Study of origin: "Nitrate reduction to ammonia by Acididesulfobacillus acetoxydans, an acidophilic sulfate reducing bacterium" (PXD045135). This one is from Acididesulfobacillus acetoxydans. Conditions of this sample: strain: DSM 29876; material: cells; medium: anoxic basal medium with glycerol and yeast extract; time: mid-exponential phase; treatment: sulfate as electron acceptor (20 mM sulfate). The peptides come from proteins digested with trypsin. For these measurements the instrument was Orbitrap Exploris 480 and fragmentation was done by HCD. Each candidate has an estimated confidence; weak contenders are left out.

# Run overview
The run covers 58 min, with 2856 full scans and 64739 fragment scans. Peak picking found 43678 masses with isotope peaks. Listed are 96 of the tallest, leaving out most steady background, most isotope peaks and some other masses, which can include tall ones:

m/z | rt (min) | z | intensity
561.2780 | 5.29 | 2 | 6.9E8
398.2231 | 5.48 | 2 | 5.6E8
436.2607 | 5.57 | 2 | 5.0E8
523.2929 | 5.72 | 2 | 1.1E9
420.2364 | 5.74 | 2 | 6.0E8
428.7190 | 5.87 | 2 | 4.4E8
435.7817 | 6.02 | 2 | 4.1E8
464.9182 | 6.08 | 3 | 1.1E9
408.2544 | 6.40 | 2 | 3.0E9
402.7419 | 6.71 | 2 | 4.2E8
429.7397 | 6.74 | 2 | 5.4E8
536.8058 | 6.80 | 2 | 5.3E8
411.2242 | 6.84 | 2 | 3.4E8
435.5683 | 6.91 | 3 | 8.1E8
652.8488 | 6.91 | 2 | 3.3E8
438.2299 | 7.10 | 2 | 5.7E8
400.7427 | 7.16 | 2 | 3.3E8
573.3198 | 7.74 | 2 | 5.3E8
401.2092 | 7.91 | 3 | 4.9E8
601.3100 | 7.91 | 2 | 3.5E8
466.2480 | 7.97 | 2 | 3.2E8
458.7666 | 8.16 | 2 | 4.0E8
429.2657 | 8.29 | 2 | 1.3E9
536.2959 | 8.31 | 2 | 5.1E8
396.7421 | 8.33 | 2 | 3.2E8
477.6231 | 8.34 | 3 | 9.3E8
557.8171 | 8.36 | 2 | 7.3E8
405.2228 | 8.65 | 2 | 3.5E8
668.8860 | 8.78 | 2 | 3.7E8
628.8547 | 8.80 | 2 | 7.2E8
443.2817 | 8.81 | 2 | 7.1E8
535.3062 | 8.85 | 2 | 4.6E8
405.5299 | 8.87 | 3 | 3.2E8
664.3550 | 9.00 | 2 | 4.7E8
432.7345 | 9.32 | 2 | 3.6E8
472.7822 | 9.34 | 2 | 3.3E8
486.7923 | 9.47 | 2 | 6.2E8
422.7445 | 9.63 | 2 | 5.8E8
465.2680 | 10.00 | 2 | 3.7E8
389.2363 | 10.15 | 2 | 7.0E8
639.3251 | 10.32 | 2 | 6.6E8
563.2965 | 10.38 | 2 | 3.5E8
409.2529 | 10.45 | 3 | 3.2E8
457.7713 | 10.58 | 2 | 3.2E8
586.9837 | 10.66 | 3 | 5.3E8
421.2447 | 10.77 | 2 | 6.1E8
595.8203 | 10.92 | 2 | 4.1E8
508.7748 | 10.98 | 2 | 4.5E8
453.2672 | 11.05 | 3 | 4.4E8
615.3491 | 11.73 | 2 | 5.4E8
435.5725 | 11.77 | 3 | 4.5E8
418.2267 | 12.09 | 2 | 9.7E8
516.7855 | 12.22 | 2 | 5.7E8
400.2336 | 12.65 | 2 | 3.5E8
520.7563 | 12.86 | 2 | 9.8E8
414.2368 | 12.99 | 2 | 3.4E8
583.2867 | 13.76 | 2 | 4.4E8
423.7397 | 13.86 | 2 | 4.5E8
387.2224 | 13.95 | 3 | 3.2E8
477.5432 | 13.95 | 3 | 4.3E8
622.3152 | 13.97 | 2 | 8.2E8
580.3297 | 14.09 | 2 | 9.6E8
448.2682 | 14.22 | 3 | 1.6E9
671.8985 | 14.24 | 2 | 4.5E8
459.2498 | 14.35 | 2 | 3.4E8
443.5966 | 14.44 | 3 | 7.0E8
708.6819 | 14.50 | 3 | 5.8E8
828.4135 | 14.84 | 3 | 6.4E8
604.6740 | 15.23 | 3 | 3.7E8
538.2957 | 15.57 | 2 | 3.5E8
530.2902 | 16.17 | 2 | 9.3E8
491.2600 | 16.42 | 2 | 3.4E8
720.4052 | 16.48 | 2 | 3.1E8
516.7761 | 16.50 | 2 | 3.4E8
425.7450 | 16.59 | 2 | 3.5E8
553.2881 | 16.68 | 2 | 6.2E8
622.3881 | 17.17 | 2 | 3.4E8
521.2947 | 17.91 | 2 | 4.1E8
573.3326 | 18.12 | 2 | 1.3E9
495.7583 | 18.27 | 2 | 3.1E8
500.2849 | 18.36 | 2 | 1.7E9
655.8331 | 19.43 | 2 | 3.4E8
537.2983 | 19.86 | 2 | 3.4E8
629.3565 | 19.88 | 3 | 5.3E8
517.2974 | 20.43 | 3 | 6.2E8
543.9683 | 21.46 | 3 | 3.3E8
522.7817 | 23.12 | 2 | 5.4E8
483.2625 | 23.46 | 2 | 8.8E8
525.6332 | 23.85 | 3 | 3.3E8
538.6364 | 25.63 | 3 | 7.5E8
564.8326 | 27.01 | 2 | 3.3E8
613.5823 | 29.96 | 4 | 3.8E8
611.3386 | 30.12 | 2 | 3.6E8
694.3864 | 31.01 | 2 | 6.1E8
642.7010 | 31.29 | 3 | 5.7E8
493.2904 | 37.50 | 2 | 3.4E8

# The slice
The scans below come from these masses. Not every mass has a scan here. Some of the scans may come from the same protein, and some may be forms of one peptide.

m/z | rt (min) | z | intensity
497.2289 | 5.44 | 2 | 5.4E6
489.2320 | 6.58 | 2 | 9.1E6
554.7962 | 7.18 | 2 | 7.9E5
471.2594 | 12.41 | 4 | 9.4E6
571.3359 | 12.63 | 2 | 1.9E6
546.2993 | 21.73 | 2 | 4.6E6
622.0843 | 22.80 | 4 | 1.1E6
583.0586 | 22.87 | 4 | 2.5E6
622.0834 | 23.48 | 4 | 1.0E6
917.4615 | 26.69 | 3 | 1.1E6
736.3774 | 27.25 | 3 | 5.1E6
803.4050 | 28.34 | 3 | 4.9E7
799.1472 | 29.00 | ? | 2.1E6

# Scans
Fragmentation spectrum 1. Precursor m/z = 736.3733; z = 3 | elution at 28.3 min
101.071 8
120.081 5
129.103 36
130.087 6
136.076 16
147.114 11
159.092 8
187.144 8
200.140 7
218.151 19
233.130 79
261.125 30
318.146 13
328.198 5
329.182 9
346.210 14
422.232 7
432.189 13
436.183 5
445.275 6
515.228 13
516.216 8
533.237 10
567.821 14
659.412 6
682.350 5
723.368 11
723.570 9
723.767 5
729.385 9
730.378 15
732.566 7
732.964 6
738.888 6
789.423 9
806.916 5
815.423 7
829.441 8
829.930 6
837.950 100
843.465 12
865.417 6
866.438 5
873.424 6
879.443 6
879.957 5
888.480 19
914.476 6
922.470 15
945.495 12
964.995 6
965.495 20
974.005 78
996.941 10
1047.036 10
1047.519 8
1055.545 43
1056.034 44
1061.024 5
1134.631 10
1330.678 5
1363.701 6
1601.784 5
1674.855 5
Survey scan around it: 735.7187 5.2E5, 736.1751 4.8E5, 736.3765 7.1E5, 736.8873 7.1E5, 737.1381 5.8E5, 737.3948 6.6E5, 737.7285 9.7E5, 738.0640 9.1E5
What it could be:
1. PYGNTPTLNDFGRDLTVQAK, probability 90%
Source protein: ATP-dependent Clp protease ATP-binding subunit signature (DEACI_0692, A0A8S0VVS2)
Annotated peaks:
147.11: y1 +K
218.15: y2 +A
346.21: y3 +Q
445.28: y4 +V
659.41: y6 +LT
1134.63: y10
567.82: y10²⁺
1363.70: y12 +ND
682.35: y12²⁺
789.42: y14²⁺ +TL
837.95: y15²⁺ +P
888.48: y16²⁺ +T
945.50: y17²⁺ +N
974.01: y18²⁺ +G
1055.55: y19²⁺ +Y
261.13: b2 +PY
318.15: b3 +G
432.19: b4 +N
533.24: b5 +T
129.10: y1-H2O
130.09: y1-NH3
200.14: y2-H2O
328.20: y3-H2O
329.18: y3-NH3
829.44: y15-NH3²⁺
879.96: y16-NH3²⁺
965.00: y18-H2O²⁺
965.50: y18-NH3²⁺
515.23: b5-H2O
516.22: b5-NH3
233.13: a2
730.38: prec-H2O³⁺
436.18: internal-YGNT
101.07: imm(Q)
120.08: imm(F)
136.08: imm(Y)

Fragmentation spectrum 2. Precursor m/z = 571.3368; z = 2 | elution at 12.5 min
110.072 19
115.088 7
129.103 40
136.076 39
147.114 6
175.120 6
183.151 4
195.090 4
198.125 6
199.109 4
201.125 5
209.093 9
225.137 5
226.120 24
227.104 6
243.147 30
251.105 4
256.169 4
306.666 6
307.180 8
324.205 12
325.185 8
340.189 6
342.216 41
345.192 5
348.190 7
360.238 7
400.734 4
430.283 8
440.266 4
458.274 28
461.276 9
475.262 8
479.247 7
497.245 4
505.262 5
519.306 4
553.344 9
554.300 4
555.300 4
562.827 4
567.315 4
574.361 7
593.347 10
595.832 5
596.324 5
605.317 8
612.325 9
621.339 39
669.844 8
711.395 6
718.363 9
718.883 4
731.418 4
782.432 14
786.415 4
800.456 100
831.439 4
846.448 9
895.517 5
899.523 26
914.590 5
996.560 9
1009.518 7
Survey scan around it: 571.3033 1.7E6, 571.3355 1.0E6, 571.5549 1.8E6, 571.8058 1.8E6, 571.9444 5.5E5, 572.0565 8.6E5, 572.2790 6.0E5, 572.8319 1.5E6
What it could be:
1. NKVPEILSNK, probability 99%
Source protein: ATP-dependent Clp protease ATP-binding subunit signature (DEACI_0692, A0A8S0VVS2)
Annotated peaks:
147.11: y1 +K
348.19: y3 +SN
461.28: y4 +L
574.36: y5 +I
800.46: y7 +PE
400.73: y7²⁺
899.52: y8 +V
243.15: b2 +NK
342.22: b3 +V
129.10: y1-H2O
225.14: b2-H2O
226.12: b2-NH3
324.21: b3-H2O
325.19: b3-NH3
562.83: prec-NH3²⁺
199.11: internal-PE-CO
201.13: internal-LS
209.09: internal-PE-H2O
227.10: internal-PE
340.19: internal-PEI
Another precursor seems to contribute: RSTIYPQM[Oxidation]VGHTIAVHDGRK (4+, m/z 571.30): b3 345.19, y3 360.24, b4 458.27, y4 475.26, y5 612.33, b5 621.34, y6 711.40, y7 782.43, b7 846.45, y8 895.52, y9 996.56

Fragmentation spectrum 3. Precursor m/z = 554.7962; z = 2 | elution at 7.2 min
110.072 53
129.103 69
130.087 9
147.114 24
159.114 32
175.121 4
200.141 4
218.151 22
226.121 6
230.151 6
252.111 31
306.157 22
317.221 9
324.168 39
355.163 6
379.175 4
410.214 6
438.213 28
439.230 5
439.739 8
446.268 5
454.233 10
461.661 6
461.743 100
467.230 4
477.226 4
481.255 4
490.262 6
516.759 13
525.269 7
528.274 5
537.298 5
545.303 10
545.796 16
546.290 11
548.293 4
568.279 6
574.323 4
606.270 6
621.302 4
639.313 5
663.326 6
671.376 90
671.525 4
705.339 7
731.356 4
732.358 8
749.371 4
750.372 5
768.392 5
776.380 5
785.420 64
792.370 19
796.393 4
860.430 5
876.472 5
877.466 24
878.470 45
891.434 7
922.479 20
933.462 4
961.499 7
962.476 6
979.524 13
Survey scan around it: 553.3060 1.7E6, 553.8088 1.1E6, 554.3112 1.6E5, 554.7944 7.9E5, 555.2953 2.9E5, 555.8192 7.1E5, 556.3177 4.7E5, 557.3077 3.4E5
What it could be:
1. SVHNPQEVAK, probability 99%
Source protein: Ketoisovalerate oxidoreductase subunit VorA (DEACI_2535, A0A8S0XY86)
Annotated peaks:
147.11: y1 +K
218.15: y2 +A
317.22: y3 +V
446.27: y4 +E
574.32: y5 +Q
671.38: y6 +P
785.42: y7 +N
922.48: y8 +H
461.74: y8²⁺
324.17: b3 +SVH
438.21: b4 +N
663.33: b6 +PQ
792.37: b7 +E
891.43: b8 +V
962.48: b9 +A
129.10: y1-H2O
130.09: y1-NH3
200.14: y2-H2O
768.39: y7-NH3
306.16: b3-H2O
159.11: a2
410.21: a4
226.12: internal-PQ
252.11: internal-HN
355.16: internal-PQE
454.23: internal-PQEV
477.23: internal-HNPQ
525.27: internal-PQEVA
110.07: imm(H)

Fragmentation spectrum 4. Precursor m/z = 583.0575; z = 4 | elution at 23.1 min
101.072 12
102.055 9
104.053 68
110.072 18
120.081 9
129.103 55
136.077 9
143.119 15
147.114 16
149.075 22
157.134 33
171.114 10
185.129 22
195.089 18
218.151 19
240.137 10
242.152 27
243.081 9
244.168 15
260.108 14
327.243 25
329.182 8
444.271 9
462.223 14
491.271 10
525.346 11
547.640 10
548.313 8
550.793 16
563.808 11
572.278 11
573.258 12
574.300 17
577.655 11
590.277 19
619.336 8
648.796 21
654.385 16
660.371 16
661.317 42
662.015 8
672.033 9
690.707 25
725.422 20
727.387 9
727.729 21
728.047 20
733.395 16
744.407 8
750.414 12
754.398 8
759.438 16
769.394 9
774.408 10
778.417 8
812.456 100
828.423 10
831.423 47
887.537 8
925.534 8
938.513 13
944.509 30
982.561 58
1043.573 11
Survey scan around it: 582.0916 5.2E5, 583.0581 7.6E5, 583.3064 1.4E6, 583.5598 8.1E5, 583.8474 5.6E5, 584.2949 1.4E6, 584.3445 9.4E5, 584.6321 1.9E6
What it could be:
1. MQGHFTEKAQKVLGLAQDEAK, probability 99%
Source protein: ATP-dependent Clp protease ATP-binding subunit signature (DEACI_0692, A0A8S0VVS2)
Annotated peaks:
147.11: y1 +K
218.15: y2 +A
462.22: y4 +DE
590.28: y5 +Q
661.32: y6 +A
774.41: y7 +L
831.42: y8 +G
944.51: y9 +L
1043.57: y10 +V
938.51: y17²⁺
690.71: y19³⁺ +GH
733.40: y20³⁺ +Q
260.11: b2 +MQ
778.42: b14²⁺
129.10: y1-H2O
329.18: y3-H2O
572.28: y5-H2O
573.26: y5-NH3
243.08: b2-NH3
769.39: b14-H2O²⁺
101.07: imm(Q)
102.06: imm(E)
104.05: imm(M)
110.07: imm(H)
120.08: imm(F)
Another precursor seems to contribute: ALGISAEAPLPK (2+, m/z 583.85): b2 185.13, b3 242.15, y2 244.17, y5 525.35, y6 654.39, y7 725.42, y8 812.46, y9 925.53, y10 982.56

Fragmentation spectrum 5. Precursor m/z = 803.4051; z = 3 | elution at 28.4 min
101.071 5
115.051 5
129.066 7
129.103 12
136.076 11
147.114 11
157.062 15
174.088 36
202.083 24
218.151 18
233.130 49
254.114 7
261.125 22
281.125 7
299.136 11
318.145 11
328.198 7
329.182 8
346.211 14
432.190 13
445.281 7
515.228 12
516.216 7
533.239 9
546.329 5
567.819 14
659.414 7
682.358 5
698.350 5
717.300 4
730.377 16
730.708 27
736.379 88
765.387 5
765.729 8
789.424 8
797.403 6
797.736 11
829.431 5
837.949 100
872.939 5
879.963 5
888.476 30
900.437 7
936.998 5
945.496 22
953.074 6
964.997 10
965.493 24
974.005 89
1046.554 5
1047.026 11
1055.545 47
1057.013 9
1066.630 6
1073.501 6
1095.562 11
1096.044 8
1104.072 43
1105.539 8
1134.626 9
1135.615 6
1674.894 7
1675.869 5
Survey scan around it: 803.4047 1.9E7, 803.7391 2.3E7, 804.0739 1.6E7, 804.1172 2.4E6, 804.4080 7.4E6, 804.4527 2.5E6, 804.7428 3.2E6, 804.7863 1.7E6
Against scan 1, the neutral mass is about 201.10 Da heavier. Recurring here: scan 1's y10²⁺, y12²⁺, y14²⁺, y15²⁺, y16²⁺, y17²⁺, y18²⁺ and y19²⁺.
What it could be:
1. NSPYGNTPTLNDFGRDLTVQAK, probability 99%
Source protein: ATP-dependent Clp protease ATP-binding subunit signature (DEACI_0692, A0A8S0VVS2)
Annotated peaks:
147.11: y1 +K
218.15: y2 +A
346.21: y3 +Q
445.28: y4 +V
546.33: y5 +T
659.41: y6 +L
1134.63: y10
567.82: y10²⁺
682.36: y12²⁺ +ND
789.42: y14²⁺ +TL
1674.89: y15 +P
837.95: y15²⁺
888.48: y16²⁺ +T
945.50: y17²⁺ +N
974.01: y18²⁺ +G
1055.55: y19²⁺ +Y
1104.07: y20²⁺ +P
736.38: y20³⁺
765.39: y21³⁺ +S
202.08: b2 +NS
299.14: b3 +P
1096.04: b20²⁺
129.10: y1-H2O
328.20: y3-H2O
329.18: y3-NH3
730.38: y13-NH3²⁺
829.43: y15-NH3²⁺
879.96: y16-NH3²⁺
965.00: y18-H2O²⁺
965.49: y18-NH3²⁺
1047.03: y19-NH3²⁺
1095.56: y20-NH3²⁺
281.13: b3-H2O
174.09: a2
797.40: prec-H2O³⁺
797.74: prec-NH3³⁺
233.13: internal-PY-CO
261.13: internal-PY
318.15: internal-PYG
432.19: internal-PYGN
533.24: internal-PYGNT
101.07: imm(Q)
136.08: imm(Y)

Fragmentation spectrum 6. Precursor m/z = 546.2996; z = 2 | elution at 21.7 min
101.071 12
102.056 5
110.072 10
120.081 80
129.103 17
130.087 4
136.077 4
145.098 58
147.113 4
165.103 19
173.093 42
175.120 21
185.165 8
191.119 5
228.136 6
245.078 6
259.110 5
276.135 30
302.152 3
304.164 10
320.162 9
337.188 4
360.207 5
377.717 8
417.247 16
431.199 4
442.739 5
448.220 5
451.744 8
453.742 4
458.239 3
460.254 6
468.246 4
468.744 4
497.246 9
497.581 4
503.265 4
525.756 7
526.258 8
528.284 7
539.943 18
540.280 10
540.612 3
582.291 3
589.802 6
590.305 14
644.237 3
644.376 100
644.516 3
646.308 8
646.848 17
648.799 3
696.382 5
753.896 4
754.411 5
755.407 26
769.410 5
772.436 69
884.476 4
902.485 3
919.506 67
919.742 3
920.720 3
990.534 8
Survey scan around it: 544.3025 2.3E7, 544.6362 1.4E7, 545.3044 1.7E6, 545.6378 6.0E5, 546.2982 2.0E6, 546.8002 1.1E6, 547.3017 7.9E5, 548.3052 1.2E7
What it could be:
1. TAFQVQLER, probability 99%
Source protein: Ketoisovalerate oxidoreductase subunit VorA (DEACI_2535, A0A8S0XY86)
Annotated peaks:
175.12: y1 +R
304.16: y2 +E
417.25: y3 +L
644.38: y5 +VQ
772.44: y6 +Q
919.51: y7 +F
460.25: y7²⁺
990.53: y8 +A
173.09: b2 +TA
320.16: b3 +F
448.22: b4 +Q
528.28: y4-NH3
755.41: y6-NH3
377.72: y6-H2O²⁺
902.49: y7-NH3
451.74: y7-NH3²⁺
302.15: b3-H2O
431.20: b4-NH3
145.10: a2
228.14: internal-QV
276.14: internal-FQ
503.27: internal-FQVQ
101.07: imm(Q)
102.06: imm(E)
120.08: imm(F)

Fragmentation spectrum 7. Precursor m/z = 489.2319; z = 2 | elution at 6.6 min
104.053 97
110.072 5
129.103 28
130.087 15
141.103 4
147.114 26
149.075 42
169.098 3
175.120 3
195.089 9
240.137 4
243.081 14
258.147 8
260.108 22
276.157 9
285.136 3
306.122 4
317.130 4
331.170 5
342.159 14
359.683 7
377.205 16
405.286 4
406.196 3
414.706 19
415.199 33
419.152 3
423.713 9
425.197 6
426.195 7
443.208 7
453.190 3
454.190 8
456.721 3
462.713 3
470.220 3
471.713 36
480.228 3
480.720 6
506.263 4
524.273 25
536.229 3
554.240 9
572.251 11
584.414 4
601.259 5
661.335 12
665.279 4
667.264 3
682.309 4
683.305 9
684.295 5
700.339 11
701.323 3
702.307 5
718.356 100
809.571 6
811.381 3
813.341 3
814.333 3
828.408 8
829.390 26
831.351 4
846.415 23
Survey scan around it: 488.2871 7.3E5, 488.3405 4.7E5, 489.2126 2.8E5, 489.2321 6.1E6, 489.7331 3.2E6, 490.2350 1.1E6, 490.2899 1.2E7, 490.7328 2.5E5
What it could be:
1. MQGHFTEK, probability 99%
Source protein: ATP-dependent Clp protease ATP-binding subunit signature (DEACI_0692, A0A8S0VVS2)
Annotated peaks:
147.11: y1 +K
276.16: y2 +E
377.21: y3 +T
524.27: y4 +F
661.34: y5 +H
331.17: y5²⁺
718.36: y6 +G
359.68: y6²⁺
846.42: y7 +Q
423.71: y7²⁺
260.11: b2 +MQ
317.13: b3 +G
454.19: b4 +H
601.26: b5 +F
702.31: b6 +T
831.35: b7 +E
129.10: y1-H2O
130.09: y1-NH3
258.15: y2-H2O
506.26: y4-H2O
700.34: y6-H2O
701.32: y6-NH3
828.41: y7-H2O
829.39: y7-NH3
414.71: y7-H2O²⁺
415.20: y7-NH3²⁺
243.08: b2-NH3
684.30: b6-H2O
813.34: b7-H2O
426.20: a4
480.23: prec-H2O²⁺
480.72: prec-NH3²⁺
195.09: internal-GH
285.14: internal-HF
342.16: internal-GHF
443.21: internal-GHFT
470.22: internal-QGHF
104.05: imm(M)
110.07: imm(H)

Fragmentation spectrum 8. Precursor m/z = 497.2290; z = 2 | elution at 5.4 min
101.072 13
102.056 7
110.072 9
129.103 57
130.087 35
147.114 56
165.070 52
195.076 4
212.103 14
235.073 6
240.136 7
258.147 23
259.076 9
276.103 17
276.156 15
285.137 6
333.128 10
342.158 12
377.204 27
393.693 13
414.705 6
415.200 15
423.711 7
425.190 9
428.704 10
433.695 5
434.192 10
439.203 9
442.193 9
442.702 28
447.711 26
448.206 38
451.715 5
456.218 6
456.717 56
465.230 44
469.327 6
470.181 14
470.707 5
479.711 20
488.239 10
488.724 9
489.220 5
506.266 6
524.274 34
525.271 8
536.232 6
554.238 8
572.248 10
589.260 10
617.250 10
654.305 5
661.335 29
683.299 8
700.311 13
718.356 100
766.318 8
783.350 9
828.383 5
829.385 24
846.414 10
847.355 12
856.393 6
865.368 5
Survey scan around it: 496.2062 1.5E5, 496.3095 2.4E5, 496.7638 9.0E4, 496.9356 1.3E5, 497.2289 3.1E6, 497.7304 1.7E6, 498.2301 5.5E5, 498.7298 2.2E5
Against scan 7, this peptide measures about 15.99 Da heavier. Recurring here: scan 7's y1, y2, y3, y4, y5, y6, y7 and y7²⁺. Moved by the same mass: that scan's b2 to 276.10, b3 to 333.13, b4 to 470.18, b5 to 617.25.
What it could be:
1. M[Oxidation]QGHFTEK, probability 99%
Source protein: ATP-dependent Clp protease ATP-binding subunit signature (DEACI_0692, A0A8S0VVS2)
Annotated peaks:
147.11: y1 +K
276.16: y2 +E
377.20: y3 +T
524.27: y4 +F
661.34: y5 +H
718.36: y6 +G
846.41: y7 +Q
423.71: y7²⁺
276.10: b2 +M[Oxidation]Q
333.13: b3 +G
470.18: b4 +H
617.25: b5 +F
129.10: y1-H2O
130.09: y1-NH3
258.15: y2-H2O
506.27: y4-H2O
829.39: y7-NH3
414.71: y7-H2O²⁺
415.20: y7-NH3²⁺
212.10: b2-CH4SO
259.08: b2-NH3
654.31: b6-CH4SO
783.35: b7-CH4SO
589.26: a5
465.23: prec-CH4SO²⁺
285.14: internal-HF
342.16: internal-GHF
101.07: imm(Q)
102.06: imm(E)
110.07: imm(H)

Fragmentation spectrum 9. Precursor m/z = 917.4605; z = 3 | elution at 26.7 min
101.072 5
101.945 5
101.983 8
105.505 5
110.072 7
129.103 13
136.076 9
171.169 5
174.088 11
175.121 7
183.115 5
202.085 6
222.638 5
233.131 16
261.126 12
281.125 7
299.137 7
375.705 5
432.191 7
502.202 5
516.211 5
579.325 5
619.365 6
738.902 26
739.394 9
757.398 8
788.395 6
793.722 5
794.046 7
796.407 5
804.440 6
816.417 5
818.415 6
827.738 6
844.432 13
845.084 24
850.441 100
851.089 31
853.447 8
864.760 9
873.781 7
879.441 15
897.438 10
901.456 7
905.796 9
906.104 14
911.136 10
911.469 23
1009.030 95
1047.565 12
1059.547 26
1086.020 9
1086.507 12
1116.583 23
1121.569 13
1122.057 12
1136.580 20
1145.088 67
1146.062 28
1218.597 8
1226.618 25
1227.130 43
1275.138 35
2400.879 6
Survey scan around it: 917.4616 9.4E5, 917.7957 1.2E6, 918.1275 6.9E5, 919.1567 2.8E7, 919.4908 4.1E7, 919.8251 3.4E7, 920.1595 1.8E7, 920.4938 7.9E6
Compared with scan 5, the neutral mass is about 342.17 Da heavier. The peaks in common include scan 5's b2 and b3. Moved by the same mass, divided by the ion's charge: scan 5's y10²⁺ to 738.90 (y13²⁺ here), y12²⁺ to 853.45 (y15²⁺ here), y15²⁺ to 1009.03 (y18²⁺ here), y16²⁺ to 1059.55 (y19²⁺ here), y18²⁺ to 1145.09 (y21²⁺ here).
What it could be:
1. NSPYGNTPTLNDFGRDLTVQAKEGR, probability 90%
Source protein: ATP-dependent Clp protease ATP-binding subunit signature (DEACI_0692, A0A8S0VVS2)
Annotated peaks:
175.12: y1 +R
1116.58: y10
738.90: y13²⁺ +FGR
796.41: y14²⁺ +D
853.45: y15²⁺ +N
1009.03: y18²⁺ +PTL
1059.55: y19²⁺ +T
1145.09: y21²⁺ +GN
1226.62: y22²⁺ +Y
1275.14: y23²⁺ +P
879.44: y24³⁺ +S
202.09: b2 +NS
299.14: b3 +P
844.43: y15-H2O²⁺
901.46: y16-NH3²⁺
1136.58: y21-NH3²⁺
281.13: b3-H2O
502.20: b5-NH3
174.09: a2
233.13: internal-PY-CO
261.13: internal-PY
432.19: internal-PYGN
101.07: imm(Q)
136.08: imm(Y)

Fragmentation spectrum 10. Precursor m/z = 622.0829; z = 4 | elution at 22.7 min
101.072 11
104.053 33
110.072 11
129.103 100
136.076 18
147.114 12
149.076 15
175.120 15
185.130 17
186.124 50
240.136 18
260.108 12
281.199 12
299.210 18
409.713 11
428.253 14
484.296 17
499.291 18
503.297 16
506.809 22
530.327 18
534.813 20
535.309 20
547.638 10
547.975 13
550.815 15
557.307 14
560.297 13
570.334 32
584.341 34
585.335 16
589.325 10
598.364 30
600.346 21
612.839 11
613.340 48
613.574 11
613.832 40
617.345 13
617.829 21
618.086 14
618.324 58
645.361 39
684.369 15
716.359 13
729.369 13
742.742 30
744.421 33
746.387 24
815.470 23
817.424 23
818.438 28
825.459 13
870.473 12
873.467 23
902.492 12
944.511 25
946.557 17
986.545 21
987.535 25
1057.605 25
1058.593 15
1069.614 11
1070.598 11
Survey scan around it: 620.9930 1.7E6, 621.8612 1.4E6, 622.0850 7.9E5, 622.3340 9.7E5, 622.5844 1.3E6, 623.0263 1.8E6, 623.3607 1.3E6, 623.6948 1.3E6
Against scan 4, this peptide measures about 156.10 Da heavier. The peaks in common include that scan's b2. Shifted by that mass, divided by the ion's charge: that scan's y4 to 618.32 (y5 here), y5 to 746.39 (y6 here), y6 to 817.42 (y7 here), y8 to 987.54 (y9 here), y19³⁺ to 742.74 (y20³⁺ here).
What it could be:
1. MQGHFTEKAQKVLGLAQDEAKR, probability 90%
Source protein: ATP-dependent Clp protease ATP-binding subunit signature (DEACI_0692, A0A8S0VVS2)
Annotated peaks:
175.12: y1 +R
503.30: y4 +EAK
618.32: y5 +D
746.39: y6 +Q
817.42: y7 +A
987.54: y9 +GL
550.82: y10²⁺ +L
600.35: y11²⁺ +V
742.74: y20³⁺
557.31: y20⁴⁺
589.33: y21⁴⁺ +Q
260.11: b2 +MQ
870.47: b16²⁺
617.83: prec-NH3⁴⁺
101.07: imm(Q)
104.05: imm(M)
110.07: imm(H)
618.09: prec-NH3⁴⁺ 13C
Another precursor seems to contribute: GKIEAVGGKVEVG (2+, m/z 621.86): b2 186.12, b3 299.21, b4 428.25, b5 499.29, b6 598.36, y7 645.36, y9 815.47, y10 944.51

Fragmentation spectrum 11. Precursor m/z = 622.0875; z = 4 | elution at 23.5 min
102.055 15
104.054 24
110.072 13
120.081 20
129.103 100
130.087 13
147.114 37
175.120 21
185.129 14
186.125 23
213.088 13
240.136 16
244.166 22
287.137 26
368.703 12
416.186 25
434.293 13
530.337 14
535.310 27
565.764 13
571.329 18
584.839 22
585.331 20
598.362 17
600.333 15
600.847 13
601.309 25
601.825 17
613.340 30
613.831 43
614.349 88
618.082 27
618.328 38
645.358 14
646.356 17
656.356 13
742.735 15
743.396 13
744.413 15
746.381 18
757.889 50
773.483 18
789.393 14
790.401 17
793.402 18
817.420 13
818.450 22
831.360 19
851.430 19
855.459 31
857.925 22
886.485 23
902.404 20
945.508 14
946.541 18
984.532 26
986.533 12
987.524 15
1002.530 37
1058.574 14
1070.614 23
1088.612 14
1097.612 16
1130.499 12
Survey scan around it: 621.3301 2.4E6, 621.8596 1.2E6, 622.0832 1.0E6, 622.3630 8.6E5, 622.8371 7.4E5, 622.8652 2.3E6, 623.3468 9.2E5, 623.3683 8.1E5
The same precursor as scan 10. Shared peaks include that scan's y1, y5, y6, y7, y9, y11²⁺ and y20³⁺.
What it could be:
1. MQGHFTEKAQKVLGLAQDEAKR, probability 90%
Source protein: ATP-dependent Clp protease ATP-binding subunit signature (DEACI_0692, A0A8S0VVS2)
Annotated peaks:
175.12: y1 +R
618.33: y5
746.38: y6 +Q
817.42: y7 +A
987.52: y9 +GL
600.33: y11²⁺ +VL
742.74: y20³⁺
831.36: b7
102.06: imm(E)
104.05: imm(M)
110.07: imm(H)
120.08: imm(F)

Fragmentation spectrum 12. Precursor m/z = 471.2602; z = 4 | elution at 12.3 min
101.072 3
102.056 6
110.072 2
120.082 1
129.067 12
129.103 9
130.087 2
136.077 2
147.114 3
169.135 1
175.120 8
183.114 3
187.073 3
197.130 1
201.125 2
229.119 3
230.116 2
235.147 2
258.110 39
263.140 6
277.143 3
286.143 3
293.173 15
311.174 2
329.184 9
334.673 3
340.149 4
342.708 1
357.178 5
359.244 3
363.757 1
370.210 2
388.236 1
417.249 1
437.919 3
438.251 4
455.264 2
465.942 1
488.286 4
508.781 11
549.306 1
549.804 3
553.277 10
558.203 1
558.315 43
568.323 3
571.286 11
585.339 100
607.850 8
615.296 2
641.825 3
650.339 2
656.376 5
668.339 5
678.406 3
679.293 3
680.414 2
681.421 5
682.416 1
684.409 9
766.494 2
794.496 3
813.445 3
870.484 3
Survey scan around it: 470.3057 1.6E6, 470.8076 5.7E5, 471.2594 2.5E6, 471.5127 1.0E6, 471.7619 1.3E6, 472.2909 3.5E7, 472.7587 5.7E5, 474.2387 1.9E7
What it could be:
1. EGRLDPVVGREKEIER, probability 90%
Source protein: ATP-dependent Clp protease ATP-binding subunit signature (DEACI_0692, A0A8S0VVS2)
Annotated peaks:
175.12: y1 +R
417.25: y3 +IE
508.78: y8²⁺
558.32: y9²⁺ +V
607.85: y10²⁺ +V
656.38: y11²⁺ +P
437.92: y11³⁺
187.07: b2 +EG
571.29: b5 +RLD
668.34: b6 +P
334.67: b6²⁺
329.18: y5-NH3²⁺
549.31: y9-H2O²⁺
549.80: y9-NH3²⁺
438.25: b4-H2O
553.28: b5-H2O
277.14: b5-H2O²⁺
102.06: a1

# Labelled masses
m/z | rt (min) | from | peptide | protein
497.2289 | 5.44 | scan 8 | M[Oxidation]QGHFTEK | ATP-dependent Clp protease ATP-binding subunit signature (A0A8S0VVS2)
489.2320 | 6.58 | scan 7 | MQGHFTEK | ATP-dependent Clp protease ATP-binding subunit signature (A0A8S0VVS2)
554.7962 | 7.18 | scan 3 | SVHNPQEVAK | Ketoisovalerate oxidoreductase subunit VorA (A0A8S0XY86)
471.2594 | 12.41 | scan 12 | EGRLDPVVGREKEIER | ATP-dependent Clp protease ATP-binding subunit signature (A0A8S0VVS2)
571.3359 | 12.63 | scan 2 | NKVPEILSNK | ATP-dependent Clp protease ATP-binding subunit signature (A0A8S0VVS2)
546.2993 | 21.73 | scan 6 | TAFQVQLER | Ketoisovalerate oxidoreductase subunit VorA (A0A8S0XY86)
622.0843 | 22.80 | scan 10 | MQGHFTEKAQKVLGLAQDEAKR | ATP-dependent Clp protease ATP-binding subunit signature (A0A8S0VVS2)
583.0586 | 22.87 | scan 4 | MQGHFTEKAQKVLGLAQDEAK | ATP-dependent Clp protease ATP-binding subunit signature (A0A8S0VVS2)
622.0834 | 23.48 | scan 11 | MQGHFTEKAQKVLGLAQDEAKR | ATP-dependent Clp protease ATP-binding subunit signature (A0A8S0VVS2)
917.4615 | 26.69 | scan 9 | NSPYGNTPTLNDFGRDLTVQAKEGR | ATP-dependent Clp protease ATP-binding subunit signature (A0A8S0VVS2)
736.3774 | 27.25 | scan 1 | PYGNTPTLNDFGRDLTVQAK | ATP-dependent Clp protease ATP-binding subunit signature (A0A8S0VVS2)
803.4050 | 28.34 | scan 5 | NSPYGNTPTLNDFGRDLTVQAK | ATP-dependent Clp protease ATP-binding subunit signature (A0A8S0VVS2)
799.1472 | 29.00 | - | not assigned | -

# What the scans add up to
- Scans 1, 2, 4, 5, 7, 8, 9, 10, 11 and 12: 8 peptides of ATP-dependent Clp protease ATP-binding subunit signature (DEACI_0692, A0A8S0VVS2). These scans cover residues 1-22, 163-200 and 237-246 of its 815 residues.
- Scans 3 and 6: 2 peptides of Ketoisovalerate oxidoreductase subunit VorA (DEACI_2535, A0A8S0XY86). These scans cover residues 177-186 and 193-201 of its 249 residues.